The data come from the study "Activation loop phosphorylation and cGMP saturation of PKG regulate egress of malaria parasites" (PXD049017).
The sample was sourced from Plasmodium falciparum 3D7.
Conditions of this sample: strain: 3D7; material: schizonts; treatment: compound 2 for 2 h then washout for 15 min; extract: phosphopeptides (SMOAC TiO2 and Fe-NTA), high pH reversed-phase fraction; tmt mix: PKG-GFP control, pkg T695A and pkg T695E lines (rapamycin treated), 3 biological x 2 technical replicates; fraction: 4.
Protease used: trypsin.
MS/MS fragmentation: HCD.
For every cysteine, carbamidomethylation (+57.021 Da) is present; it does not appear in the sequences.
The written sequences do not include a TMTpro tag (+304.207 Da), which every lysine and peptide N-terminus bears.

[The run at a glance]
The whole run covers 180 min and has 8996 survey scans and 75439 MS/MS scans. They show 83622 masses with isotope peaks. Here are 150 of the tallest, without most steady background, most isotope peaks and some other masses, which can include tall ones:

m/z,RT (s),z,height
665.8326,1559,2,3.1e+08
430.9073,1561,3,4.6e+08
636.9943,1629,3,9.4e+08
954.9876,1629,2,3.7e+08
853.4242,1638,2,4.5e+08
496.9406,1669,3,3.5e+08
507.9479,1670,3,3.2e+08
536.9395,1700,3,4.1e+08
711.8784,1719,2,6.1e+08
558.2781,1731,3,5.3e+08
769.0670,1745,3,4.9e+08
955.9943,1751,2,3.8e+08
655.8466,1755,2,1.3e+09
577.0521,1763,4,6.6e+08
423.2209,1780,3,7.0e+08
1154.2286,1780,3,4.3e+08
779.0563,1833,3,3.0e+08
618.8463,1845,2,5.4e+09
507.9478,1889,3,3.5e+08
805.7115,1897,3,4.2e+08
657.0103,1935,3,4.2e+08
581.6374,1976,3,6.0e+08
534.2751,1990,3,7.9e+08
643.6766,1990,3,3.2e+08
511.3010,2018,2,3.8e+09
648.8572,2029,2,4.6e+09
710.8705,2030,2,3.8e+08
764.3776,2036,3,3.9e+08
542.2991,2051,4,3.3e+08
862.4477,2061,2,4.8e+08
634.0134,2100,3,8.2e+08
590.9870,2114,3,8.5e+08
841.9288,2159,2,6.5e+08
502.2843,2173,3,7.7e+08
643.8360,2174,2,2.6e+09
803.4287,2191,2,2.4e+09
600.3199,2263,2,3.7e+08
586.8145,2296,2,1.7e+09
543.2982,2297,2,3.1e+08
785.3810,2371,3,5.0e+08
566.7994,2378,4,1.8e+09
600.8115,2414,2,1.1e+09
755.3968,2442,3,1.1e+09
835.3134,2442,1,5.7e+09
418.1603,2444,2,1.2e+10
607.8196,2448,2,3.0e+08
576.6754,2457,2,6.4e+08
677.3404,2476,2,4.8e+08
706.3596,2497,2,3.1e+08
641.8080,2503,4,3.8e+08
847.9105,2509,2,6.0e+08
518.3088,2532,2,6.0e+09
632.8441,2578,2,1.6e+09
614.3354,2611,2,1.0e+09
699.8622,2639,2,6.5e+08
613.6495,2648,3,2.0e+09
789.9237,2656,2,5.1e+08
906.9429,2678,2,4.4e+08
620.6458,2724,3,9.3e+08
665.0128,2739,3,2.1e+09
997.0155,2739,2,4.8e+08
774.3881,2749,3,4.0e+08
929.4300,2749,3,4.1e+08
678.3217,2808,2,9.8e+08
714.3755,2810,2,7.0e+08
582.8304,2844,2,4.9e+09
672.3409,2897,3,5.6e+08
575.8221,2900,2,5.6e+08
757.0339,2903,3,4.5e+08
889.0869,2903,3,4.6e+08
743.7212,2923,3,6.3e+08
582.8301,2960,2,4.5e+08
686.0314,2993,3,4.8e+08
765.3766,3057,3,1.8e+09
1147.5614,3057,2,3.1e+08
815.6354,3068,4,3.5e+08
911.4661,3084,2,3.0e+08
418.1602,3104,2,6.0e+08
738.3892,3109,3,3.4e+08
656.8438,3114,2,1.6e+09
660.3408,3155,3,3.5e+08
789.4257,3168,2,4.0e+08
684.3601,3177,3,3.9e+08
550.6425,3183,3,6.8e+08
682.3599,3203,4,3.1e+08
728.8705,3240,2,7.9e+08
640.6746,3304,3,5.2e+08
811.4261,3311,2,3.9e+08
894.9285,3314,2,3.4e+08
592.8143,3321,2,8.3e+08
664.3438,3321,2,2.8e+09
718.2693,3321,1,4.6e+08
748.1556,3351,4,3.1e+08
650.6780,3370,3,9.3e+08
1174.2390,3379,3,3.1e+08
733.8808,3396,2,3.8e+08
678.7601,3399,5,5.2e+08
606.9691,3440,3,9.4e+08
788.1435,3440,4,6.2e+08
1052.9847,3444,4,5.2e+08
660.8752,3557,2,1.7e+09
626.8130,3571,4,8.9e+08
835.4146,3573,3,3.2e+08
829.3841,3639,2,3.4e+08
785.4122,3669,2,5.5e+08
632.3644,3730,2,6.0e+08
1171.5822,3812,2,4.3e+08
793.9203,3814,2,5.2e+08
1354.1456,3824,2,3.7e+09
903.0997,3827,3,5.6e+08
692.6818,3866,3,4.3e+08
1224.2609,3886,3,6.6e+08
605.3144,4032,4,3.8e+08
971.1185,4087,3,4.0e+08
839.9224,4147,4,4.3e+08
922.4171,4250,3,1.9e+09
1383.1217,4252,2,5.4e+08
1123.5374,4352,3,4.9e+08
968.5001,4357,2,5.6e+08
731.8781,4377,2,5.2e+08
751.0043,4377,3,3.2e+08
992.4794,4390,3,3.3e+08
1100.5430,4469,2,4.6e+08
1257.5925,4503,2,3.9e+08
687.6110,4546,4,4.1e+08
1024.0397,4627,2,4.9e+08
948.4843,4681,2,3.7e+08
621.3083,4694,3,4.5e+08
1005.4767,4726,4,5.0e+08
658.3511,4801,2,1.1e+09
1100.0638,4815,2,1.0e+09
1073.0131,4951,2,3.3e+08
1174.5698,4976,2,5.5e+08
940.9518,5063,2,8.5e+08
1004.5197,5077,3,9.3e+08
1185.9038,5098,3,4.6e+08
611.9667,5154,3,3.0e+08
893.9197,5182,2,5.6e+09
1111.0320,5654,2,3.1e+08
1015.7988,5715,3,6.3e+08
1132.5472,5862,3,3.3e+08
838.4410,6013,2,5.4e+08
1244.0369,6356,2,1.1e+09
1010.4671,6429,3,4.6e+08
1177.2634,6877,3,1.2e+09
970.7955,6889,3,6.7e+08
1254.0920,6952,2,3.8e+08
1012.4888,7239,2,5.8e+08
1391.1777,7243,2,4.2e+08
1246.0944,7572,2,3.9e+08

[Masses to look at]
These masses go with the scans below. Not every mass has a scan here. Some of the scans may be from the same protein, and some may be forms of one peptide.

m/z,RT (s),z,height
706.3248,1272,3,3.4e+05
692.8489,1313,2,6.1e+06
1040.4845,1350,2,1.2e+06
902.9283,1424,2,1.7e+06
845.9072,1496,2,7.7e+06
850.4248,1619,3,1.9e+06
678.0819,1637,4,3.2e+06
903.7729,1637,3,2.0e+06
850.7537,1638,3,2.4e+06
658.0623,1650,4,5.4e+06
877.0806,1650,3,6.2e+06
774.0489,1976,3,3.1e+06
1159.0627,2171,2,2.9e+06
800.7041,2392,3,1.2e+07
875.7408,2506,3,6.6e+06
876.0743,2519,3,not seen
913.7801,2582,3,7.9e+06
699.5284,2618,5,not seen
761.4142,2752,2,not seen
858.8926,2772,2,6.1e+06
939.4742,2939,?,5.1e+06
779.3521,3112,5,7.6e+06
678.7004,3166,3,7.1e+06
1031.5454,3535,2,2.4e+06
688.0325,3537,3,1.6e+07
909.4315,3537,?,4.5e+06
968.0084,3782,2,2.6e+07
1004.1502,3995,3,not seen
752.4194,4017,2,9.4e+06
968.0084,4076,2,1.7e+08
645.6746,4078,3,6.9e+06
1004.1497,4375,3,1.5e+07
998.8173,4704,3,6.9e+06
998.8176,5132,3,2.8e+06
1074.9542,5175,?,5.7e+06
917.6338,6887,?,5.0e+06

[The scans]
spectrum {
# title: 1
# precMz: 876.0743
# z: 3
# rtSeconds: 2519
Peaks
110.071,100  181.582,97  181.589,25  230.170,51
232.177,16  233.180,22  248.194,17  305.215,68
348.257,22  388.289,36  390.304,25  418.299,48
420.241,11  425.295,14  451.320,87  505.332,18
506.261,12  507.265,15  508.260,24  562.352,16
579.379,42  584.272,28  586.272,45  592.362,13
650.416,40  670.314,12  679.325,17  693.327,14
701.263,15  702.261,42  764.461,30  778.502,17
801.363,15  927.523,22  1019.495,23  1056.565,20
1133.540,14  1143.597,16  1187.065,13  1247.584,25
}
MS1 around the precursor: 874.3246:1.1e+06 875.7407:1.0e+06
Candidate sequences:
- ISSES(+79.97)NDNNHSEYNAQK via the M+1 peak | 75%
- ISS(+79.97)ESNDNNHSEYNAQK via the M+1 peak | 20%
The fragments leave the site open.
From: TOM1-like protein, putative (PF3D7_1307700, Q8IEN8)
Marked peaks under the best match: 451.32 -> y(1), 579.38 -> y(2), 650.42 -> y(3), 764.46 -> y(4), 927.52 -> y(5), 1056.57 -> y(6), 1143.60 -> y(7), 418.30 -> b(1), 505.33 -> b(2), 592.36 -> b(3), 562.35 -> y(2)-NH3, 1019.50 -> b(7)-H3PO4, 1133.54 -> b(8)-H3PO4, 1247.58 -> b(9)-H3PO4, 390.30 -> a(1), 110.07 -> imm. H, 305.22 -> tag ion

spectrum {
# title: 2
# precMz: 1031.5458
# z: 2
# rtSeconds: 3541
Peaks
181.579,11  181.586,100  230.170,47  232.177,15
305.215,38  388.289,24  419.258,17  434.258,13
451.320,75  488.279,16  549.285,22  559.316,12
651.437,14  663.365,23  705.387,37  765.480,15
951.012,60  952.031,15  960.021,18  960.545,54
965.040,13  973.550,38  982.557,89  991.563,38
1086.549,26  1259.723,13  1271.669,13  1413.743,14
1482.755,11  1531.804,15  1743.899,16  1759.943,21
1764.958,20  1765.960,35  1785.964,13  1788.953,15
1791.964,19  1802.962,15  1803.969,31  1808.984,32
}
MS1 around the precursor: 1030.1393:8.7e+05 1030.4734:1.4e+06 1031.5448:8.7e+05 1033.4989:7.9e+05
Candidate sequences:
- EDRPNTS(+79.97)LNSLK | 75%
- EDRPNT(+79.97)SLNSLK | 25%
The fragments leave the site open.
From: Protein YOP1, putative (PF3D7_0316700, O77388)
Marked peaks under the best match: 451.32 -> y(1), 651.44 -> y(3), 765.48 -> y(4), 434.26 -> b(1), 549.29 -> b(2), 705.39 -> b(3), 1259.72 -> y(9)-H3PO4, 1086.55 -> b(7)-H3PO4, 982.56 -> prec-H3PO4 2+, 305.22 -> tag ion

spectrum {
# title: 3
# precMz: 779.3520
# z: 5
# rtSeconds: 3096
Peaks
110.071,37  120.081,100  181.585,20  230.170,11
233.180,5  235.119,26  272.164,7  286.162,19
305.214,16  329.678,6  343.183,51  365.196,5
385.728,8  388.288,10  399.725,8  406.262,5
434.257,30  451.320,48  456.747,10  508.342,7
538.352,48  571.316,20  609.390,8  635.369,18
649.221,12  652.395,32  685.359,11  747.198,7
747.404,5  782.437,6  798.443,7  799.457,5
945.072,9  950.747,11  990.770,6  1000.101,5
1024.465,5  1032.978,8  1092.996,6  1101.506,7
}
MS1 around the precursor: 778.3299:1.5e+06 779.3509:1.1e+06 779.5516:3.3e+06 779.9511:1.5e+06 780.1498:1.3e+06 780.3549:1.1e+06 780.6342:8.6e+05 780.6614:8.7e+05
Candidate sequences:
- EHNINTNQTHNNNNNHPHS(+79.97)DDDFFNSK | 45%
- EHNINT(+79.97)NQTHNNNNNHPHSDDDFFNSK | 25%
- EHNINTNQT(+79.97)HNNNNNHPHSDDDFFNSK | 20%
The fragments leave the site open.
From: Ribonucleases P/MRP protein subunit POP1, putative (PF3D7_0709600, C0H4M3)
Marked peaks under the best match: 451.32 -> y(1), 538.35 -> y(2), 652.40 -> y(3), 799.46 -> y(4), 434.26 -> b(1), 571.32 -> b(2), 286.16 -> b(2) 2+, 685.36 -> b(3), 343.18 -> b(3) 2+, 798.44 -> b(4), 399.73 -> b(4) 2+, 456.75 -> b(5) 2+, 635.37 -> y(3)-NH3, 782.44 -> y(4)-NH3, 406.26 -> a(1), 235.12 -> int HP, 365.20 -> int HNI, 747.20 -> int PHS(+79.97)DDD, 110.07 -> imm. H, 120.08 -> imm. F, 305.21 -> tag ion

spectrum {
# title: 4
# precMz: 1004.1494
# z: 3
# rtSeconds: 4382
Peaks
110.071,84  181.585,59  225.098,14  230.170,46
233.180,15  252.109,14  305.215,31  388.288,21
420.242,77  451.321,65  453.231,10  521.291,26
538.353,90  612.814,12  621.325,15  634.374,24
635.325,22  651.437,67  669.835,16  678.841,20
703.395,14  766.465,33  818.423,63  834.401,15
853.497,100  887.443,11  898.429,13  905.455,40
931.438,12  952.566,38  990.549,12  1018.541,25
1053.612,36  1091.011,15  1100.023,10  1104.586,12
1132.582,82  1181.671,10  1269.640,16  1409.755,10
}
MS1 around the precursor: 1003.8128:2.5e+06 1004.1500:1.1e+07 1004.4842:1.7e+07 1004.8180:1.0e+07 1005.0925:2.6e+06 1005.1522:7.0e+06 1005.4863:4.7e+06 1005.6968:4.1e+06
Candidate sequences:
- DTLS(+79.97)DSLNHSM(+15.99)NNQTVSDISK | 70%
- DTLSDS(+79.97)LNHSM(+15.99)NNQTVSDISK | 30%
The fragments leave the site open.
From: TOM1-like protein, putative (PF3D7_1307700, Q8IEN8)
Marked peaks under the best match: 451.32 -> y(1), 538.35 -> y(2), 651.44 -> y(3), 766.47 -> y(4), 853.50 -> y(5), 952.57 -> y(6), 1053.61 -> y(7), 1181.67 -> y(8), 1409.76 -> y(10), 420.24 -> b(1), 521.29 -> b(2), 634.37 -> b(3), 703.40 -> b(4)-H3PO4, 818.42 -> b(5)-H3PO4, 905.46 -> b(6)-H3PO4, 1018.54 -> b(7)-H3PO4, 1132.58 -> b(8)-H3PO4, 1269.64 -> b(9)-H3PO4, 635.33 -> b(9)-H3PO4 2+, 678.84 -> b(10)-H3PO4 2+, 225.10 -> int HS, 252.11 -> int NH, 110.07 -> imm. H, 305.22 -> tag ion

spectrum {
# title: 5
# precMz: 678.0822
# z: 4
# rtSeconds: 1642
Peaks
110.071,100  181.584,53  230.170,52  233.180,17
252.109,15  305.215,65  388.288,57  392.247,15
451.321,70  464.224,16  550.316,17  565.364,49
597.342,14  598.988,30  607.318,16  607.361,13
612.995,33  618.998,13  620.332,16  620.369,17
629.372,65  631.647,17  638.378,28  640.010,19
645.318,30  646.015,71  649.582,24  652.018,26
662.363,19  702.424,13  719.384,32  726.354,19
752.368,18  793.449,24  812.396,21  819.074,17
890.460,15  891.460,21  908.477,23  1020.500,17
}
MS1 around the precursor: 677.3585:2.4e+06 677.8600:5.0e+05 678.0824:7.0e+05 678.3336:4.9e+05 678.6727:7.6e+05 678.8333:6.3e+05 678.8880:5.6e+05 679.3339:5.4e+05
Candidate sequences:
- SNNSKS(+79.97)DNHEDNNNK | 60%
- SNNS(+79.97)KSDNHEDNNNK | 40%
The fragments leave the site open.
From: TOM1-like protein, putative (PF3D7_1307700, Q8IEN8)
Marked peaks under the best match: 451.32 -> y(1), 565.36 -> y(2), 793.45 -> y(4), 908.48 -> y(5), 392.25 -> b(1), 620.33 -> b(3), 890.46 -> y(5)-H2O, 1020.50 -> y(6)-NH3, 645.32 -> b(6)-NH3 2+, 662.36 -> b(7)-H3PO4 2+, 719.38 -> b(8)-H3PO4 2+, 110.07 -> imm. H, 305.22 -> tag ion

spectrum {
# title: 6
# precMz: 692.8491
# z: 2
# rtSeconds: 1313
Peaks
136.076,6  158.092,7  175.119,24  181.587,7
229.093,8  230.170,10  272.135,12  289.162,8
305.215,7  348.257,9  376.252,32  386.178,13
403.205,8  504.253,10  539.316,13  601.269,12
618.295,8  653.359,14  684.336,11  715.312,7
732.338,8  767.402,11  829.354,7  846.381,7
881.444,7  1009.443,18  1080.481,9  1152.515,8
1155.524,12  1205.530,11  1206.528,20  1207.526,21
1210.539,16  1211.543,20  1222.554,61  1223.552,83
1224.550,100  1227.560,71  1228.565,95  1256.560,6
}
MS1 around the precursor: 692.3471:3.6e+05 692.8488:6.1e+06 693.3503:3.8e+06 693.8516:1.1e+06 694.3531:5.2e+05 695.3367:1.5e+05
Candidate sequences:
- AYNNNTNNR | 99%
From: Uncharacterized protein (PF3D7_1115800, Q8IIK7)
Marked peaks: 175.12 -> y(1), 289.16 -> y(2), 403.21 -> y(3), 504.25 -> y(4), 618.30 -> y(5), 732.34 -> y(6), 846.38 -> y(7), 1009.44 -> y(8), 376.25 -> b(1), 539.32 -> b(2), 653.36 -> b(3), 767.40 -> b(4), 881.44 -> b(5), 158.09 -> y(1)-NH3, 272.14 -> y(2)-NH3, 386.18 -> y(3)-NH3, 601.27 -> y(5)-NH3, 715.31 -> y(6)-NH3, 829.35 -> y(7)-NH3, 348.26 -> a(1), 684.34 -> prec-NH3 2+, 136.08 -> imm. Y, 305.22 -> tag ion

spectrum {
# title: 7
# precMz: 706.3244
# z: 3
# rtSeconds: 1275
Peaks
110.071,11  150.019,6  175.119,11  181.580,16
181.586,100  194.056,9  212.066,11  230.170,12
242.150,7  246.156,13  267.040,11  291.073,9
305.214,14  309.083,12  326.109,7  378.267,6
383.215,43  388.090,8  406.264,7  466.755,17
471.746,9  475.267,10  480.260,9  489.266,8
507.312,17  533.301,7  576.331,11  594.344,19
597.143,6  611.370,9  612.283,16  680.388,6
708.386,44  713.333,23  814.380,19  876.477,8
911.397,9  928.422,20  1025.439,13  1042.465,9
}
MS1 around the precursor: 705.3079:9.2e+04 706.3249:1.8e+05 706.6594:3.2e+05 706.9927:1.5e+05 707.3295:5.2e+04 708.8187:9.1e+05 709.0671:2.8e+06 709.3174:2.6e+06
Candidate sequences:
- TTSNVS(+79.97)TNNTTNDHAR | 85%
- TTSNVST(+79.97)NNTTNDHAR | 15%
The fragments leave the site open.
From: Uncharacterized protein (PF3D7_1115800, Q8IIK7)
Marked peaks under the best match: 175.12 -> y(1), 246.16 -> y(2), 383.22 -> y(3), 612.28 -> y(5), 713.33 -> y(6), 814.38 -> y(7), 928.42 -> y(8), 1042.47 -> y(9), 406.26 -> b(1), 507.31 -> b(2), 594.34 -> b(3), 708.39 -> b(4), 911.40 -> y(8)-NH3, 1025.44 -> y(9)-NH3, 576.33 -> b(3)-H2O, 876.48 -> b(6)-H3PO4, 378.27 -> a(1), 680.39 -> a(4), 110.07 -> imm. H, 305.21 -> tag ion

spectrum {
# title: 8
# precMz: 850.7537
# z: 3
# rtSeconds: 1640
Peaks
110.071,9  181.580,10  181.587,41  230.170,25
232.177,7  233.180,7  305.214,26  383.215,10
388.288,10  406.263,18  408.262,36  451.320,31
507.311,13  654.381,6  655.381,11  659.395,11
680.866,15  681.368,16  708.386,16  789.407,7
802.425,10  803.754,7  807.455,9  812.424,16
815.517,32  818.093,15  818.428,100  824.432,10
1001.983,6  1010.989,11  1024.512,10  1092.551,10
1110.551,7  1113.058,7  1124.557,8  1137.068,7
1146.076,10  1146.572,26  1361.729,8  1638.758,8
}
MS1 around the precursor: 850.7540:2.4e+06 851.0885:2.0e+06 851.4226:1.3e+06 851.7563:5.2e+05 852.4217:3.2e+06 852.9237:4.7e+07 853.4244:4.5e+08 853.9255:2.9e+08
Relative to scan 7, the neutral mass is about 433.29 Da heavier. Recurring here: that scan's b(1), b(2) and b(4).
Candidate sequences:
- TTSNVS(+79.97)TN(+0.98)NTTNDHARK | 80%
- something unlisted | 20%
From: Uncharacterized protein (PF3D7_1115800, Q8IIK7), if the peptide is right
Marked peaks: 451.32 -> y(1), 815.52 -> y(4), 408.26 -> y(4) 2+, 680.87 -> y(9) 2+, 406.26 -> b(1), 507.31 -> b(2), 708.39 -> b(4), 807.46 -> b(5), 1092.55 -> b(8)-H3PO4, 818.09 -> prec-H3PO4 3+, 110.07 -> imm. H, 305.21 -> tag ion, 681.37 -> y(9) 2+ 13C

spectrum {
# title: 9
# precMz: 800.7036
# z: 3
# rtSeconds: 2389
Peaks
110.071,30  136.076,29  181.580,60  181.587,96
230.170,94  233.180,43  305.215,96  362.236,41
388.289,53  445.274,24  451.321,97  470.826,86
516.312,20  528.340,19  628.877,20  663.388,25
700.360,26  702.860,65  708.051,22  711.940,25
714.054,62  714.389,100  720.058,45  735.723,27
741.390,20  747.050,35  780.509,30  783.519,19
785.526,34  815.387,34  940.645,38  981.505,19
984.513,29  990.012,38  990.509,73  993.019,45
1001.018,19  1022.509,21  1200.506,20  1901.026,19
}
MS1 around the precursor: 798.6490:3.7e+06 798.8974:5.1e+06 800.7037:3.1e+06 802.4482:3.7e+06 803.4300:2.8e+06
Candidate sequences:
- GM(+15.99)AS(+79.97)DDS(+79.97)SNDGKK | 95%
From: TOM1-like protein, putative (PF3D7_1307700, Q8IEN8)
Marked peaks: 451.32 -> y(1), 940.65 -> y(3), 470.83 -> y(3) 2+, 528.34 -> y(4) 2+, 628.88 -> y(6) 2+, 362.24 -> b(1), 663.39 -> y(7)-H3PO4 2+, 445.27 -> b(2)-CH4SO, 516.31 -> b(3)-CH4SO, 305.22 -> tag ion

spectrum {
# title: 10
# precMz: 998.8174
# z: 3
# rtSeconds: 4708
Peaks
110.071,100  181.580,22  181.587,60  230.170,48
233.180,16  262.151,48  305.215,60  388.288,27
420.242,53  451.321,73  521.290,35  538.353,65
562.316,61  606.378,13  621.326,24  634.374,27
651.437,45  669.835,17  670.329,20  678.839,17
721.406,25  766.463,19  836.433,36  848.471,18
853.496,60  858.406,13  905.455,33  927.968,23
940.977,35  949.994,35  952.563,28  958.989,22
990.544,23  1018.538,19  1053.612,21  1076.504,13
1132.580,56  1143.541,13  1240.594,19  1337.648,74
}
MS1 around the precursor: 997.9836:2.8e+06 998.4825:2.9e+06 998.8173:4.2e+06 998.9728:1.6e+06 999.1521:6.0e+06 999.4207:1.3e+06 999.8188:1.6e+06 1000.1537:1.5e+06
Candidate sequences:
- DTLSDS(+79.97)LNHSMNNQTVSDISK | 98%
From: TOM1-like protein, putative (PF3D7_1307700, Q8IEN8)
Marked peaks: 451.32 -> y(1), 538.35 -> y(2), 651.44 -> y(3), 766.46 -> y(4), 853.50 -> y(5), 952.56 -> y(6), 1053.61 -> y(7), 420.24 -> b(1), 521.29 -> b(2), 634.37 -> b(3), 721.41 -> b(4), 836.43 -> b(5), 905.46 -> b(6)-H3PO4, 1018.54 -> b(7)-H3PO4, 1132.58 -> b(8)-H3PO4, 678.84 -> b(10)-H3PO4 2+, 858.41 -> b(13)-H3PO4 2+, 606.38 -> a(3), 110.07 -> imm. H, 305.22 -> tag ion

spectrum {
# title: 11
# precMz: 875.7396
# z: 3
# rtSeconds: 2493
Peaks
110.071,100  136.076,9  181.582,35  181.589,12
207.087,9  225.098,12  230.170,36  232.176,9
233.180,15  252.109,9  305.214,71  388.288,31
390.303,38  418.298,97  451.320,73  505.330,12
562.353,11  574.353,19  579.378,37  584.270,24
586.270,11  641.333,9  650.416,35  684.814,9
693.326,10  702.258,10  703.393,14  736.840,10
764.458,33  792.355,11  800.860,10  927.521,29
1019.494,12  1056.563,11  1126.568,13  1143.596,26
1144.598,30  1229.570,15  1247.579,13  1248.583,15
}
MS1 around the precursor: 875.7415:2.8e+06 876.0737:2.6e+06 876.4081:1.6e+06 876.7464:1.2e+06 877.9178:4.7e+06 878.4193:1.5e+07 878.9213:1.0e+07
Candidate sequences:
- ISS(+79.97)ESNDNNHSEYNAQK | 80%
- ISSES(+79.97)NDNNHSEYNAQK | 15%
The fragments leave the site open.
From: TOM1-like protein, putative (PF3D7_1307700, Q8IEN8)
Marked peaks under the best match: 451.32 -> y(1), 579.38 -> y(2), 650.42 -> y(3), 764.46 -> y(4), 927.52 -> y(5), 1056.56 -> y(6), 1143.60 -> y(7), 418.30 -> b(1), 505.33 -> b(2), 562.35 -> y(2)-NH3, 1126.57 -> y(7)-NH3, 574.35 -> b(3)-H3PO4, 703.39 -> b(4)-H3PO4, 1019.49 -> b(7)-H3PO4, 1247.58 -> b(9)-H3PO4, 800.86 -> b(12)-H3PO4 2+, 390.30 -> a(1), 207.09 -> int HS-H2O, 225.10 -> int HS, 252.11 -> int NH, 110.07 -> imm. H, 136.08 -> imm. Y, 305.21 -> tag ion, 1144.60 -> y(7) 13C, 1248.58 -> b(9)-H3PO4 13C

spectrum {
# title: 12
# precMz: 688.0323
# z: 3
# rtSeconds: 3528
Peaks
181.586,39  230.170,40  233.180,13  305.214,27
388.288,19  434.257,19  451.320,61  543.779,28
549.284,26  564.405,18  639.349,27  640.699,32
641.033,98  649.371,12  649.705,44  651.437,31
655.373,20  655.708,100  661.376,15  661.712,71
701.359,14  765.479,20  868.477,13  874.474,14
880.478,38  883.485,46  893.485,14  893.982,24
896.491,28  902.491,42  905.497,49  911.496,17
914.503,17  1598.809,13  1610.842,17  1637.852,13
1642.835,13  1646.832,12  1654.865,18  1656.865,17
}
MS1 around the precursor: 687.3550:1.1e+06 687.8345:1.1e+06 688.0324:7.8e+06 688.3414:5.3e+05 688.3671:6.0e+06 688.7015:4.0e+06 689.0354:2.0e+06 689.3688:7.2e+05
Candidate sequences:
- EDRPNTS(+79.97)LNSLK | 65%
- EDRPNT(+79.97)SLNSLK | 35%
The fragments leave the site open.
From: Protein YOP1, putative (PF3D7_0316700, O77388)
Marked peaks under the best match: 451.32 -> y(1), 564.41 -> y(2), 651.44 -> y(3), 765.48 -> y(4), 434.26 -> b(1), 549.28 -> b(2), 543.78 -> b(7)-H3PO4 2+, 655.37 -> prec-H3PO4 3+, 305.21 -> tag ion

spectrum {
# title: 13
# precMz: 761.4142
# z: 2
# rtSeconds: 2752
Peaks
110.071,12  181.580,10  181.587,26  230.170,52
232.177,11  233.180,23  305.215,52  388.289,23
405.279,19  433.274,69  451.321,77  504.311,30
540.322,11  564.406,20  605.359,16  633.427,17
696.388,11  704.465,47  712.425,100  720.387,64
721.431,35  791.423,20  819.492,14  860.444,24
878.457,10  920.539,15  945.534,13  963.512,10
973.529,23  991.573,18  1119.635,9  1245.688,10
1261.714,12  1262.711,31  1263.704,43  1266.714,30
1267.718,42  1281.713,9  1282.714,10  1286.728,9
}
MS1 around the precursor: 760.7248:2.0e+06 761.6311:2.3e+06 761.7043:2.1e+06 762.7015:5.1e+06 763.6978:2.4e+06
Candidate sequences:
- QATDAS(+79.97)IK | 99%
From: Uncharacterized protein (PF3D7_1115800, Q8IIK7)
Marked peaks: 451.32 -> y(1), 564.41 -> y(2), 433.27 -> b(1), 504.31 -> b(2), 605.36 -> b(3), 720.39 -> b(4), 791.42 -> b(5), 633.43 -> y(3)-H3PO4, 704.47 -> y(4)-H3PO4, 819.49 -> y(5)-H3PO4, 920.54 -> y(6)-H3PO4, 991.57 -> y(7)-H3PO4, 860.44 -> b(6)-H3PO4, 973.53 -> b(7)-H3PO4, 405.28 -> a(1), 712.43 -> prec-H3PO4 2+, 305.22 -> tag ion

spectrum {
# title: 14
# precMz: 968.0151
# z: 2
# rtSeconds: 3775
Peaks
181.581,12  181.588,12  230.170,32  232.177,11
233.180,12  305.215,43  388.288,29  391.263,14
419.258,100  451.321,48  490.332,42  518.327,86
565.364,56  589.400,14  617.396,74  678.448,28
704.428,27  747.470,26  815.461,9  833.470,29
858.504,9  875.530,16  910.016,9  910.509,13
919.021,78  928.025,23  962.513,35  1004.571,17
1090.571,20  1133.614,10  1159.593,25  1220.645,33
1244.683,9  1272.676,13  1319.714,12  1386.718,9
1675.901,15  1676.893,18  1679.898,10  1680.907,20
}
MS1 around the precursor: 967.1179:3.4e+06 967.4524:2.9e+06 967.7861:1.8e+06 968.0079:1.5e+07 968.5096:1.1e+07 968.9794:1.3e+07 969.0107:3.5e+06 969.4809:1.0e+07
Candidate sequences:
- NVVSEEQS(+79.97)INK | 90%
From: Uncharacterized protein (PF3D7_1115800, Q8IIK7)
Marked peaks: 451.32 -> y(1), 565.36 -> y(2), 678.45 -> y(3), 419.26 -> b(1), 518.33 -> b(2), 617.40 -> b(3), 704.43 -> b(4), 833.47 -> b(5), 962.51 -> b(6), 1090.57 -> b(7), 747.47 -> y(4)-H3PO4, 875.53 -> y(5)-H3PO4, 1004.57 -> y(6)-H3PO4, 1133.61 -> y(7)-H3PO4, 1220.65 -> y(8)-H3PO4, 1319.71 -> y(9)-H3PO4, 815.46 -> b(5)-H2O, 1159.59 -> b(8)-H3PO4, 1272.68 -> b(9)-H3PO4, 1386.72 -> b(10)-H3PO4, 391.26 -> a(1), 490.33 -> a(2), 589.40 -> a(3), 919.02 -> prec-H3PO4 2+, 305.22 -> tag ion

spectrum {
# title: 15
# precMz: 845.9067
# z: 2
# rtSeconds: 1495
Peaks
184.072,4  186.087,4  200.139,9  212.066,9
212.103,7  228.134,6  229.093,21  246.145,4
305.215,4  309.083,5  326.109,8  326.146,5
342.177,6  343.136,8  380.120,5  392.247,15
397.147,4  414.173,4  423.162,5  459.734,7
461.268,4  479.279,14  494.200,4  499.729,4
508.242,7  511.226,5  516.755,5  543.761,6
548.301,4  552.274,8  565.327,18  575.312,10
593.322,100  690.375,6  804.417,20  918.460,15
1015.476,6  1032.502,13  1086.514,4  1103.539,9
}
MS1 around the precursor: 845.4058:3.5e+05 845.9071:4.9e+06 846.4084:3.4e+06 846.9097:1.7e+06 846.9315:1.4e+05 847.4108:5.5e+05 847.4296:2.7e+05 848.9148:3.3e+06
Candidate sequences:
- SSNPNNNANNNLN | 99%
From: Uncharacterized protein (PF3D7_1115800, Q8IIK7)
Marked peaks: 246.15 -> y(2), 392.25 -> b(1), 479.28 -> b(2), 593.32 -> b(3), 690.38 -> b(4), 804.42 -> b(5), 918.46 -> b(6), 1032.50 -> b(7), 1103.54 -> b(8), 228.13 -> y(2)-H2O, 342.18 -> y(3)-H2O, 461.27 -> b(2)-H2O, 575.31 -> b(3)-H2O, 1015.48 -> b(7)-NH3, 1086.51 -> b(8)-NH3, 565.33 -> a(3), 186.09 -> int NA, 212.10 -> int NP, 229.09 -> int NN, 326.15 -> int NPN, 343.14 -> int NNN, 414.17 -> int NNNA, 511.23 -> int PNNNA, 305.22 -> tag ion

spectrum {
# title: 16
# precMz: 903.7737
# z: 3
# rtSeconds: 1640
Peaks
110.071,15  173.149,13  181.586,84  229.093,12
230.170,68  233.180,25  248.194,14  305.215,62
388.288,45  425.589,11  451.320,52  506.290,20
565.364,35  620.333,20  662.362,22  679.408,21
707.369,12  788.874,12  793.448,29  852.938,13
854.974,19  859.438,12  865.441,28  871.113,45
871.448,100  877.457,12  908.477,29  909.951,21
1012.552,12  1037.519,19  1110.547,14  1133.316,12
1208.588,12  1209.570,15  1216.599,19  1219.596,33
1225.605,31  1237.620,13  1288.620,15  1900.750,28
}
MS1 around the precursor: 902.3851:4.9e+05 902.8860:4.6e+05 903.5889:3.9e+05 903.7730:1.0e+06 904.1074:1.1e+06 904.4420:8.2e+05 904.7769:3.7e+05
Candidate sequences:
- SNNSKS(+79.97)DNHEDNNNK | 95%
- SNNS(+79.97)KSDNHEDNNNK | 5%
The fragments leave the site open.
From: TOM1-like protein, putative (PF3D7_1307700, Q8IEN8)
Marked peaks under the best match: 451.32 -> y(1), 565.36 -> y(2), 679.41 -> y(3), 793.45 -> y(4), 908.48 -> y(5), 1037.52 -> y(6), 1288.62 -> y(8), 506.29 -> b(2), 620.33 -> b(3), 707.37 -> b(4), 1110.55 -> y(14)-H3PO4 2+, 662.36 -> b(7)-H3PO4 2+, 909.95 -> b(11)-H3PO4 2+, 871.11 -> prec-H3PO4 3+, 110.07 -> imm. H, 305.22 -> tag ion, 871.45 -> prec-H3PO4 3+ 13C

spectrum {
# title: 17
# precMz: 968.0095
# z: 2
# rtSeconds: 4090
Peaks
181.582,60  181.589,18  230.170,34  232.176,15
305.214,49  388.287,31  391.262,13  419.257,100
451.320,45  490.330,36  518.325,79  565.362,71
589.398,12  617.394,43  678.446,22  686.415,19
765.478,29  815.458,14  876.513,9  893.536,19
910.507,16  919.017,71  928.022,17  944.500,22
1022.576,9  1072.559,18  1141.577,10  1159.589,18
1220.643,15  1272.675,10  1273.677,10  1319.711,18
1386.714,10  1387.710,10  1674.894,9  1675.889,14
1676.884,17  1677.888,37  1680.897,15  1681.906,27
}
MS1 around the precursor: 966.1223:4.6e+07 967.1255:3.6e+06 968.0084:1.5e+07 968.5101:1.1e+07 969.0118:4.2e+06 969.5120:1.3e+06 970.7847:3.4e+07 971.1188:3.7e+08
Same precursor as scan 14, but 5 min later. A modification may sit on another residue here, which would move the fragments between the two sites. The peaks in common include that scan's b(1), b(2), b(3), y(1), y(2) and y(3).
Candidate sequences:
- NVVS(+79.97)EEQSINK | 99%
From: Uncharacterized protein (PF3D7_1115800, Q8IIK7)
Marked peaks: 451.32 -> y(1), 565.36 -> y(2), 678.45 -> y(3), 765.48 -> y(4), 893.54 -> y(5), 1022.58 -> y(6), 419.26 -> b(1), 518.33 -> b(2), 617.39 -> b(3), 876.51 -> y(5)-NH3, 1220.64 -> y(8)-H3PO4, 1319.71 -> y(9)-H3PO4, 686.42 -> b(4)-H3PO4, 815.46 -> b(5)-H3PO4, 944.50 -> b(6)-H3PO4, 1072.56 -> b(7)-H3PO4, 1159.59 -> b(8)-H3PO4, 1272.68 -> b(9)-H3PO4, 1386.71 -> b(10)-H3PO4, 391.26 -> a(1), 490.33 -> a(2), 589.40 -> a(3), 919.02 -> prec-H3PO4 2+, 305.21 -> tag ion, 1273.68 -> b(9)-H3PO4 13C, 1387.71 -> b(10)-H3PO4 13C

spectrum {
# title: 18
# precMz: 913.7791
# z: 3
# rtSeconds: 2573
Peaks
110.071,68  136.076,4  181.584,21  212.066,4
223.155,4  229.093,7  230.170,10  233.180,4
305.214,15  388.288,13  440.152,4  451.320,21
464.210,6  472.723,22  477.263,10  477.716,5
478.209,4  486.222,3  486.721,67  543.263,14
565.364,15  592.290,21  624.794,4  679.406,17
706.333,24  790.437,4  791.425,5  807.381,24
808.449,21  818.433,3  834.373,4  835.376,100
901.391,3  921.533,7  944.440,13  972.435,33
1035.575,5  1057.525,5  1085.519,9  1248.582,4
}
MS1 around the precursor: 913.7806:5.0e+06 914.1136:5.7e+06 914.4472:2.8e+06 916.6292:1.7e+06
Candidate sequences:
- GDDNEHIYNNNNNIENNK | 99%
From: TOM1-like protein, putative (PF3D7_1307700, Q8IEN8)
Marked peaks: 451.32 -> y(1), 565.36 -> y(2), 679.41 -> y(3), 808.45 -> y(4), 921.53 -> y(5), 1035.58 -> y(6), 477.26 -> b(2), 592.29 -> b(3), 706.33 -> b(4), 835.38 -> b(5), 972.44 -> b(6), 486.72 -> b(6) 2+, 1085.52 -> b(7), 543.26 -> b(7) 2+, 1248.58 -> b(8), 624.79 -> b(8) 2+, 790.44 -> y(4)-H2O, 791.43 -> y(4)-NH3, 477.72 -> b(6)-H2O 2+, 478.21 -> b(6)-NH3 2+, 901.39 -> b(13)-NH3 2+, 807.38 -> a(5), 944.44 -> a(6), 1057.53 -> a(7), 229.09 -> int NN, 110.07 -> imm. H, 136.08 -> imm. Y, 305.21 -> tag ion

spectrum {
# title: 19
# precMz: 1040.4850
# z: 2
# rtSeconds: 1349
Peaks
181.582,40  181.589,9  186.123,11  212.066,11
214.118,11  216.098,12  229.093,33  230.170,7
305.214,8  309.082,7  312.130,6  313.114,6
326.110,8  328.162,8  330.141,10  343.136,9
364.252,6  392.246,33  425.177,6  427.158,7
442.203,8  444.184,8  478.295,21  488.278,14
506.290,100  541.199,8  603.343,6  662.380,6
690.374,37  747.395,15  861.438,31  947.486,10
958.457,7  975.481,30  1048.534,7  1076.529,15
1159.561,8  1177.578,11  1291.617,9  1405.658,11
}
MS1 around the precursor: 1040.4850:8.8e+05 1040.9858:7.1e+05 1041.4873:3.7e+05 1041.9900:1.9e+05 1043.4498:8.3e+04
Candidate sequences:
- SNPSGNNTTNNTNNNVN | 99%
From: Uncharacterized protein (PF3D7_1115800, Q8IIK7)
Marked peaks: 392.25 -> b(1), 506.29 -> b(2), 603.34 -> b(3), 690.37 -> b(4), 747.40 -> b(5), 861.44 -> b(6), 975.48 -> b(7), 1076.53 -> b(8), 1177.58 -> b(9), 1291.62 -> b(10), 1405.66 -> b(11), 214.12 -> y(2)-H2O, 328.16 -> y(3)-H2O, 442.20 -> y(4)-H2O, 488.28 -> b(2)-H2O, 958.46 -> b(7)-NH3, 1159.56 -> b(9)-H2O, 364.25 -> a(1), 478.30 -> a(2), 662.38 -> a(4), 947.49 -> a(7), 1048.53 -> a(8), 216.10 -> int NT, 229.09 -> int NN, 312.13 -> int NNT-H2O, 330.14 -> int NNT, 343.14 -> int NNN, 444.18 -> int NNTN, 305.21 -> tag ion

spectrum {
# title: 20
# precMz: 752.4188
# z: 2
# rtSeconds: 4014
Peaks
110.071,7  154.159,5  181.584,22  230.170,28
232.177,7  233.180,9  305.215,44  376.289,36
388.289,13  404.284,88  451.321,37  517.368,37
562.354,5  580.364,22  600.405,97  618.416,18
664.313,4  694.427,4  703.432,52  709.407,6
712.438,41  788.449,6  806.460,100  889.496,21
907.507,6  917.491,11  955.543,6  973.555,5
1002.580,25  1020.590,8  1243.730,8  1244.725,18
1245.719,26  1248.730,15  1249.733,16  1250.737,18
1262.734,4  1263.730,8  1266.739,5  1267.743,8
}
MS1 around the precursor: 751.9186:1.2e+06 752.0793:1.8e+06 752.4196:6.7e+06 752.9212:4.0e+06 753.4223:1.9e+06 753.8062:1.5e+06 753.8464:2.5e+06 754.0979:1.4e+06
Candidate sequences:
- VLT(+79.97)PEEK | 99%
From: Uncharacterized protein (PF3D7_1115800, Q8IIK7)
Marked peaks: 451.32 -> y(1), 580.36 -> y(2), 709.41 -> y(3), 806.46 -> y(4), 404.28 -> b(1), 517.37 -> b(2), 562.35 -> y(2)-H2O, 788.45 -> y(4)-H2O, 889.50 -> y(5)-H3PO4, 1002.58 -> y(6)-H3PO4, 600.41 -> b(3)-H3PO4, 955.54 -> b(6)-H3PO4, 376.29 -> a(1), 703.43 -> prec-H3PO4 2+, 305.22 -> tag ion

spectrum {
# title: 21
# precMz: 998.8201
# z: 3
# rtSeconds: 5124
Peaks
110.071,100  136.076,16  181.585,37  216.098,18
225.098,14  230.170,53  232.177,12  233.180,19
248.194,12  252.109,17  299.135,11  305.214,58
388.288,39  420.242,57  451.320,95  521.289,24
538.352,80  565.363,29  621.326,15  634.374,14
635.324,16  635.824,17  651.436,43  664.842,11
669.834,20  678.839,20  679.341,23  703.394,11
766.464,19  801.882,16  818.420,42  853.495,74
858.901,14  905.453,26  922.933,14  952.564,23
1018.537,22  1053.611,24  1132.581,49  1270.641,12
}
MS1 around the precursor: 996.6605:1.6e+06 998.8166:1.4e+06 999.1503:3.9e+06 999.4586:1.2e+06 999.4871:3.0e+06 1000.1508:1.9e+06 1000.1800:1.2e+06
The same precursor as scan 10, but 7 min later. A modification may sit on another residue here, which would move the fragments between the two sites. The peaks in common include that scan's b(3), y(1), y(2), y(3), y(4), y(5), y(6) and y(7).
Candidate sequences:
- DTLS(+79.97)DSLNHSMNNQTVSDISK | 70%
- DTLSDS(+79.97)LNHSMNNQTVSDISK | 25%
The fragments leave the site open.
From: TOM1-like protein, putative (PF3D7_1307700, Q8IEN8)
Marked peaks under the best match: 451.32 -> y(1), 538.35 -> y(2), 651.44 -> y(3), 766.46 -> y(4), 853.50 -> y(5), 952.56 -> y(6), 1053.61 -> y(7), 420.24 -> b(1), 521.29 -> b(2), 634.37 -> b(3), 703.39 -> b(4)-H3PO4, 818.42 -> b(5)-H3PO4, 905.45 -> b(6)-H3PO4, 1018.54 -> b(7)-H3PO4, 1132.58 -> b(8)-H3PO4, 635.32 -> b(9)-H3PO4 2+, 678.84 -> b(10)-H3PO4 2+, 225.10 -> int HS, 252.11 -> int NH, 110.07 -> imm. H, 305.21 -> tag ion, 635.82 -> b(9)-H3PO4 2+ 13C, 679.34 -> b(10)-H3PO4 2+ 13C

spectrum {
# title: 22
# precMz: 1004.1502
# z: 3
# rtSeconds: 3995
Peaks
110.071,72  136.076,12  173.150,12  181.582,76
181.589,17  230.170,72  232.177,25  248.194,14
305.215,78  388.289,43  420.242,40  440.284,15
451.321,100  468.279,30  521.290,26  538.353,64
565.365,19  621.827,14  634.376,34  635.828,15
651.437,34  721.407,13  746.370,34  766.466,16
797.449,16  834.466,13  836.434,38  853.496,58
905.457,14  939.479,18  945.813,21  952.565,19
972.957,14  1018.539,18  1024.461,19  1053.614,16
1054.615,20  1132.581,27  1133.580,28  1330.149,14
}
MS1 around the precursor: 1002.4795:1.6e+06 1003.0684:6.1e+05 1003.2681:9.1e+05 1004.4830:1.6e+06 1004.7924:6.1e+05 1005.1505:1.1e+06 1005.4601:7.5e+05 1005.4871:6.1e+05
Against scan 10, this peptide measures about 16.00 Da heavier. The peaks in common include that scan's b(5), y(1), y(2), y(3), y(4), y(5), y(6) and y(7).
Candidate sequences:
- DTLSDS(+79.97)LNHSM(+15.99)NNQTVSDISK | 95%
From: TOM1-like protein, putative (PF3D7_1307700, Q8IEN8)
Marked peaks: 451.32 -> y(1), 538.35 -> y(2), 651.44 -> y(3), 766.47 -> y(4), 853.50 -> y(5), 952.57 -> y(6), 1053.61 -> y(7), 420.24 -> b(1), 521.29 -> b(2), 634.38 -> b(3), 721.41 -> b(4), 836.43 -> b(5), 905.46 -> b(6)-H3PO4, 1018.54 -> b(7)-H3PO4, 1132.58 -> b(8)-H3PO4, 110.07 -> imm. H, 305.22 -> tag ion, 1054.62 -> y(7) 13C, 1133.58 -> b(8)-H3PO4 13C

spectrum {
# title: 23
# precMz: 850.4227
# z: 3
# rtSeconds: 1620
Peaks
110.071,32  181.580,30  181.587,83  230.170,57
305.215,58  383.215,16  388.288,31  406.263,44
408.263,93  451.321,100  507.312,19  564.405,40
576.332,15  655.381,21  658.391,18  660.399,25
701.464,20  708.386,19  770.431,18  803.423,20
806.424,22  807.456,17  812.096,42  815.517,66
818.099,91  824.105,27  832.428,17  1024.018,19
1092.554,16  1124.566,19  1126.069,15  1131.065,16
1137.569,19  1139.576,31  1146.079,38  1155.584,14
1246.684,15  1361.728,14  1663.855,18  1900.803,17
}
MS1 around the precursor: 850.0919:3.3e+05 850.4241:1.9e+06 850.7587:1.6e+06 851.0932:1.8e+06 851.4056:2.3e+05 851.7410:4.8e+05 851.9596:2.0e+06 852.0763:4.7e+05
Compared with scan 7, the neutral mass is about 432.29 Da heavier. Shared peaks include scan 7's b(1), b(2) and b(4). Moved by the same mass: scan 7's y(3) to 815.52 (y(4) here), y(7) to 1246.68 (y(8) here).
Candidate sequences:
- TTSNVS(+79.97)TNNTTNDHARK | 50%
- TTSNVST(+79.97)NNTTNDHARK | 25%
- TTSNVSTNNT(+79.97)TNDHARK | 5%
- something unlisted | 20%
The fragments leave the site open.
From: Uncharacterized protein (PF3D7_1115800, Q8IIK7)
Marked peaks under the best match: 451.32 -> y(1), 815.52 -> y(4), 408.26 -> y(4) 2+, 1246.68 -> y(8), 406.26 -> b(1), 507.31 -> b(2), 708.39 -> b(4), 807.46 -> b(5), 576.33 -> b(3)-H2O, 110.07 -> imm. H, 305.22 -> tag ion

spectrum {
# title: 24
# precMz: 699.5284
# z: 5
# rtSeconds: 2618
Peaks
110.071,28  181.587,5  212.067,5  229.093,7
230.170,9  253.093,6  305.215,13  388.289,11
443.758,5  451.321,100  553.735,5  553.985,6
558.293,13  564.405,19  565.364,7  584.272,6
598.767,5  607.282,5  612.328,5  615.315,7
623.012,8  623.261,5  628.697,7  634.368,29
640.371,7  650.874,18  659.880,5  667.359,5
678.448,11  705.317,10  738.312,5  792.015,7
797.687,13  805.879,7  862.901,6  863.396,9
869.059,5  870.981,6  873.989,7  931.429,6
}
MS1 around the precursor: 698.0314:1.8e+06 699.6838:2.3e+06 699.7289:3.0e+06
Candidate sequences:
- RLENS(+79.97)NDNHEDNHHDYNVNNNIK | 90%
From: TOM1-like protein, putative (PF3D7_1307700, Q8IEN8)
Marked peaks: 451.32 -> y(1), 564.41 -> y(2), 678.45 -> y(3), 607.28 -> b(7) 2+, 443.76 -> b(5)-H3PO4 2+, 558.29 -> b(7)-H3PO4 2+, 598.77 -> b(7)-NH3 2+, 615.32 -> b(8)-H3PO4 2+, 805.88 -> b(11)-H3PO4 2+, 862.90 -> b(12)-H3PO4 2+, 931.43 -> b(13)-H3PO4 2+, 229.09 -> int NN, 253.09 -> int HD, 110.07 -> imm. H, 305.22 -> tag ion, 863.40 -> b(12)-H3PO4 2+ 13C

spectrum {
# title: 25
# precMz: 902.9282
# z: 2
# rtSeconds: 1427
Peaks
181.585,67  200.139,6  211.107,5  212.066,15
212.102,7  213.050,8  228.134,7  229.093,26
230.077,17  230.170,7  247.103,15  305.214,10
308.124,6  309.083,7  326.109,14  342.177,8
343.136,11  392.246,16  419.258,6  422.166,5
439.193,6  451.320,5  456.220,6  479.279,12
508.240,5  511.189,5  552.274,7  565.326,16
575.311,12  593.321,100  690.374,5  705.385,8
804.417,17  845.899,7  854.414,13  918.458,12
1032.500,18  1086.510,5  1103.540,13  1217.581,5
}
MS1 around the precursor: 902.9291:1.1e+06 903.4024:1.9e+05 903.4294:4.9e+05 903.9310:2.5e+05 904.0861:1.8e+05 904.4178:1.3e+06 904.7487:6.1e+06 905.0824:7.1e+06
Against scan 15, the neutral mass is about 114.04 Da heavier. Recurring here: that scan's b(1), b(2), b(3), b(4), b(5), b(6), b(7) and b(8).
Candidate sequences:
- SSNPNNNANNNLNN | 99%
From: Uncharacterized protein (PF3D7_1115800, Q8IIK7)
Marked peaks: 247.10 -> y(2), 392.25 -> b(1), 479.28 -> b(2), 593.32 -> b(3), 690.37 -> b(4), 804.42 -> b(5), 918.46 -> b(6), 1032.50 -> b(7), 1103.54 -> b(8), 1217.58 -> b(9), 229.09 -> y(2)-H2O, 230.08 -> y(2)-NH3, 342.18 -> y(3)-H2O, 456.22 -> y(4)-H2O, 575.31 -> b(3)-H2O, 1086.51 -> b(8)-NH3, 565.33 -> a(3), 200.14 -> int NL-CO, 212.10 -> int NP, 228.13 -> int NL, 343.14 -> int NNN, 305.21 -> tag ion

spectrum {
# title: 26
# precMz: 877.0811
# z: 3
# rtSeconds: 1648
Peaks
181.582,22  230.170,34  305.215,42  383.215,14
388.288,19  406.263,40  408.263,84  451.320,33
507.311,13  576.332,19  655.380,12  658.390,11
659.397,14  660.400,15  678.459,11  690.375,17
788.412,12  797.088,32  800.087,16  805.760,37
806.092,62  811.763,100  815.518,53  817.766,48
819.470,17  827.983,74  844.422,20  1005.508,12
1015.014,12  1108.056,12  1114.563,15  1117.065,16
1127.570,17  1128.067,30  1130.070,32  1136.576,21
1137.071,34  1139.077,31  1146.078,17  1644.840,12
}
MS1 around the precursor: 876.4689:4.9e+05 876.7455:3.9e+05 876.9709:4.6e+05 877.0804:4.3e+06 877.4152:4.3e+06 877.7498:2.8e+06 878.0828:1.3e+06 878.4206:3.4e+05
Candidate sequences:
- TTS(+79.97)NVS(+79.97)TNNTTNDHARK | 95%
From: Uncharacterized protein (PF3D7_1115800, Q8IIK7)
Marked peaks: 451.32 -> y(1), 678.46 -> y(3), 815.52 -> y(4), 408.26 -> y(4) 2+, 788.41 -> y(11) 2+, 406.26 -> b(1), 507.31 -> b(2), 1644.84 -> y(12)-H3PO4, 576.33 -> b(3)-H3PO4, 690.38 -> b(4)-H3PO4, 844.42 -> prec-H3PO4 3+, 305.22 -> tag ion

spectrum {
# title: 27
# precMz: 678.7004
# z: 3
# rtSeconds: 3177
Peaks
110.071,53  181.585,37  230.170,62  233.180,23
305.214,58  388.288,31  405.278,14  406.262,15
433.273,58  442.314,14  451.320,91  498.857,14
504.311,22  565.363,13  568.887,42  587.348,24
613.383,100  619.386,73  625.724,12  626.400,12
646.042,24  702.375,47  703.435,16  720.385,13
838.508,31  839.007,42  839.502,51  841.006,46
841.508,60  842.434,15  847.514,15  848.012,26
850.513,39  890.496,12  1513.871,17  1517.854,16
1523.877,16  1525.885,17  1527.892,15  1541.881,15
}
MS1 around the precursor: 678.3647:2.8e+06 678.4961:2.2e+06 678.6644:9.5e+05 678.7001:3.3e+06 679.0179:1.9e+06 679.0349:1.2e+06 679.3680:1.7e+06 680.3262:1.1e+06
Relative to scan 13, this peptide measures about 512.27 Da heavier. Shared peaks include that scan's b(1), b(2) and y(1).
Candidate sequences:
- QAT(+79.97)DAS(+79.97)IKK | 99%
From: Uncharacterized protein (PF3D7_1115800, Q8IIK7)
Marked peaks: 451.32 -> y(1), 442.31 -> y(2) 2+, 498.86 -> y(3) 2+, 433.27 -> b(1), 504.31 -> b(2), 568.89 -> y(5)-H3PO4 2+, 626.40 -> y(6)-H3PO4 2+, 587.35 -> b(3)-H3PO4, 702.38 -> b(4)-H3PO4, 405.28 -> a(1), 646.04 -> prec-H3PO4 3+, 305.21 -> tag ion

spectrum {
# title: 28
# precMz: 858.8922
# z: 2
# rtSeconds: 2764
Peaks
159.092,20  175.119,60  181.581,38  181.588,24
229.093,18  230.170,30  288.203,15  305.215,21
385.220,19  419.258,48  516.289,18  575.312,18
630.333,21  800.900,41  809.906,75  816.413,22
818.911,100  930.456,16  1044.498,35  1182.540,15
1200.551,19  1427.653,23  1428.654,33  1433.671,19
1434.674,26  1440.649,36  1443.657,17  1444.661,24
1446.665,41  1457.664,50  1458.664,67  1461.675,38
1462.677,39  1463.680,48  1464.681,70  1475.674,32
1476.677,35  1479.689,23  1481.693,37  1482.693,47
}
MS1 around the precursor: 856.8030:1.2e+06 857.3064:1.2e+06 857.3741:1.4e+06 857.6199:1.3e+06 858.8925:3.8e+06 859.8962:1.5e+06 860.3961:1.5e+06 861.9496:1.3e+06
Candidate sequences:
- NSS(+79.97)NNWNNNIR | 80%
- NS(+79.97)SNNWNNNIR | 20%
The fragments leave the site open.
From: TOM1-like protein, putative (PF3D7_1307700, Q8IEN8)
Marked peaks under the best match: 175.12 -> y(1), 288.20 -> y(2), 516.29 -> y(4), 630.33 -> y(5), 816.41 -> y(6), 930.46 -> y(7), 1044.50 -> y(8), 419.26 -> b(1), 385.22 -> y(3)-NH3, 1200.55 -> y(10)-H3PO4, 575.31 -> b(3)-H3PO4, 809.91 -> prec-H3PO4 2+, 159.09 -> imm. W, 305.22 -> tag ion

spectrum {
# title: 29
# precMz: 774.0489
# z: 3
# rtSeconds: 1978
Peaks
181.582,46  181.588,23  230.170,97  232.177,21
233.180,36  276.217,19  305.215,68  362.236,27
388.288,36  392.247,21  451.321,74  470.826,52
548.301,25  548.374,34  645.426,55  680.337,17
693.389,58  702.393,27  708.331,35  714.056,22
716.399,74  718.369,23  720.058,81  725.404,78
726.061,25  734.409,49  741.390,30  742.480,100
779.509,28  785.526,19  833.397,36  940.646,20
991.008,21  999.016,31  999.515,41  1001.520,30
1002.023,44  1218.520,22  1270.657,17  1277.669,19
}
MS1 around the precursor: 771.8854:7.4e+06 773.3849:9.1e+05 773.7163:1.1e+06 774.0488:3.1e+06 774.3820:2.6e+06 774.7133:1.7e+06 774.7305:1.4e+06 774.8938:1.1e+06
Relative to scan 9, the neutral mass is about 79.96 Da lighter. Recurring here: scan 9's b(1), y(1), y(3) and y(3) 2+.
Candidate sequences:
- GM(+15.99)AS(+79.97)DDSSNDGKK | 60%
- GM(+15.99)ASDDS(+79.97)SNDGKK | 20%
- GM(+15.99)ASDDSS(+79.97)NDGKK | 5%
The fragments leave the site open.
From: TOM1-like protein, putative (PF3D7_1307700, Q8IEN8)
Marked peaks under the best match: 451.32 -> y(1), 940.65 -> y(3), 470.83 -> y(3) 2+, 362.24 -> b(1), 741.39 -> prec-H3PO4 3+, 305.22 -> tag ion

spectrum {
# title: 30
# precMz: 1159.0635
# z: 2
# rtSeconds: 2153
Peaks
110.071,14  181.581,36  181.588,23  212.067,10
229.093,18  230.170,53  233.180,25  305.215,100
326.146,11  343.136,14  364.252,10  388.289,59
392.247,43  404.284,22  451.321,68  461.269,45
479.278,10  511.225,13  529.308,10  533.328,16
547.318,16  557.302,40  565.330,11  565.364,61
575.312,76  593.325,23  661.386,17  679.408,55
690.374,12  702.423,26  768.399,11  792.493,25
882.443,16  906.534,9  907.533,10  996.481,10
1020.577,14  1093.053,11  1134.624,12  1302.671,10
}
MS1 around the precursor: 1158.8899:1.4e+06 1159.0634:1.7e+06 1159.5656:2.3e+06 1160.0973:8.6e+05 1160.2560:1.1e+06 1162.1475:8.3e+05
Candidate sequences:
- SS(+79.97)NPNNNANNNLNNK | 95%
From: Uncharacterized protein (PF3D7_1115800, Q8IIK7)
Marked peaks: 451.32 -> y(1), 565.36 -> y(2), 679.41 -> y(3), 792.49 -> y(4), 906.53 -> y(5), 1020.58 -> y(6), 1134.62 -> y(7), 392.25 -> b(1), 1302.67 -> y(9)-NH3, 461.27 -> b(2)-H3PO4, 575.31 -> b(3)-H3PO4, 364.25 -> a(1), 229.09 -> int NN, 326.15 -> int NPN, 343.14 -> int NNN, 511.23 -> int PNNNA, 305.22 -> tag ion, 907.53 -> y(5) 13C

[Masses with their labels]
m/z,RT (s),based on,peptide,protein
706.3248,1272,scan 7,TTSNVS(+79.97)TNNTTNDHAR (site uncertain),Uncharacterized protein (Q8IIK7)
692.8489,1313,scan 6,AYNNNTNNR,Uncharacterized protein (Q8IIK7)
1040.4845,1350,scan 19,SNPSGNNTTNNTNNNVN,Uncharacterized protein (Q8IIK7)
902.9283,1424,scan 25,SSNPNNNANNNLNN,Uncharacterized protein (Q8IIK7)
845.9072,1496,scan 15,SSNPNNNANNNLN,Uncharacterized protein (Q8IIK7)
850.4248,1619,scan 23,TTSNVS(+79.97)TNNTTNDHARK (site uncertain),Uncharacterized protein (Q8IIK7)
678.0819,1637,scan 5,SNNSKS(+79.97)DNHEDNNNK (site uncertain),"TOM1-like protein, putative (Q8IEN8)"
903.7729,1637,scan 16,SNNSKS(+79.97)DNHEDNNNK (site uncertain),"TOM1-like protein, putative (Q8IEN8)"
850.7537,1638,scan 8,TTSNVS(+79.97)TN(+0.98)NTTNDHARK (uncertain),"Uncharacterized protein (Q8IIK7), if the peptide is right"
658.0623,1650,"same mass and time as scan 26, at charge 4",TTS(+79.97)NVS(+79.97)TNNTTNDHARK,Uncharacterized protein (Q8IIK7)
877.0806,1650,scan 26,TTS(+79.97)NVS(+79.97)TNNTTNDHARK,Uncharacterized protein (Q8IIK7)
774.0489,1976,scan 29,GM(+15.99)AS(+79.97)DDSSNDGKK (site uncertain),"TOM1-like protein, putative (Q8IEN8)"
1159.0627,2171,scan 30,SS(+79.97)NPNNNANNNLNNK,Uncharacterized protein (Q8IIK7)
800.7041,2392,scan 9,GM(+15.99)AS(+79.97)DDS(+79.97)SNDGKK,"TOM1-like protein, putative (Q8IEN8)"
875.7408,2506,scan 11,ISS(+79.97)ESNDNNHSEYNAQK (site uncertain),"TOM1-like protein, putative (Q8IEN8)"
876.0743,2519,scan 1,ISSES(+79.97)NDNNHSEYNAQK via the M+1 peak (site uncertain),"TOM1-like protein, putative (Q8IEN8)"
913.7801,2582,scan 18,GDDNEHIYNNNNNIENNK,"TOM1-like protein, putative (Q8IEN8)"
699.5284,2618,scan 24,RLENS(+79.97)NDNHEDNHHDYNVNNNIK,"TOM1-like protein, putative (Q8IEN8)"
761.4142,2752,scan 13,QATDAS(+79.97)IK,Uncharacterized protein (Q8IIK7)
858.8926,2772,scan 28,NSS(+79.97)NNWNNNIR (site uncertain),"TOM1-like protein, putative (Q8IEN8)"
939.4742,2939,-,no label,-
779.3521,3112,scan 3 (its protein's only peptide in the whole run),EHNINTNQTHNNNNNHPHS(+79.97)DDDFFNSK (site uncertain),"Ribonucleases P/MRP protein subunit POP1, putative (C0H4M3) (rests on one peptide)"
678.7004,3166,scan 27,QAT(+79.97)DAS(+79.97)IKK,Uncharacterized protein (Q8IIK7)
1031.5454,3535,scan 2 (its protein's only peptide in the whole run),EDRPNTS(+79.97)LNSLK (site uncertain),"Protein YOP1, putative (O77388) (rests on one peptide)"
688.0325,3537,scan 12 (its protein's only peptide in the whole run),EDRPNTS(+79.97)LNSLK (site uncertain),"Protein YOP1, putative (O77388) (rests on one peptide)"
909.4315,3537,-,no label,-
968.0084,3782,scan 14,NVVSEEQS(+79.97)INK,Uncharacterized protein (Q8IIK7)
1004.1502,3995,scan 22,DTLSDS(+79.97)LNHSM(+15.99)NNQTVSDISK,"TOM1-like protein, putative (Q8IEN8)"
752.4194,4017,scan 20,VLT(+79.97)PEEK,Uncharacterized protein (Q8IIK7)
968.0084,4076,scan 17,NVVS(+79.97)EEQSINK,Uncharacterized protein (Q8IIK7)
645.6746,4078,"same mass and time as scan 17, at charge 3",NVVS(+79.97)EEQSINK,Uncharacterized protein (Q8IIK7)
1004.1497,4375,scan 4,DTLS(+79.97)DSLNHSM(+15.99)NNQTVSDISK (site uncertain),"TOM1-like protein, putative (Q8IEN8)"
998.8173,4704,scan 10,DTLSDS(+79.97)LNHSMNNQTVSDISK,"TOM1-like protein, putative (Q8IEN8)"
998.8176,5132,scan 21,DTLS(+79.97)DSLNHSMNNQTVSDISK (site uncertain),"TOM1-like protein, putative (Q8IEN8)"
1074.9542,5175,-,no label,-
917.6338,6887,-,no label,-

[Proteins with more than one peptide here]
- Scans 1, 4, 5, 9, 10, 11, 16, 18, 21, 22, 24, 28 and 29: 7 peptides of TOM1-like protein, putative (PF3D7_1307700, Q8IEN8). These scans cover residues 33-43, 65-77, 583-605, 787-807 and 1065-1114 of its 1235 residues.
- Scans 6, 7, 13, 14, 15, 17, 19, 20, 23, 25, 26, 27 and 30: 11 peptides of Uncharacterized protein (PF3D7_1115800, Q8IIK7). These scans cover residues 16-24, 40-56, 83-97, 163-179, 193-199, 224-232 and 238-248 of its 304 residues. Scan 8 may belong here too.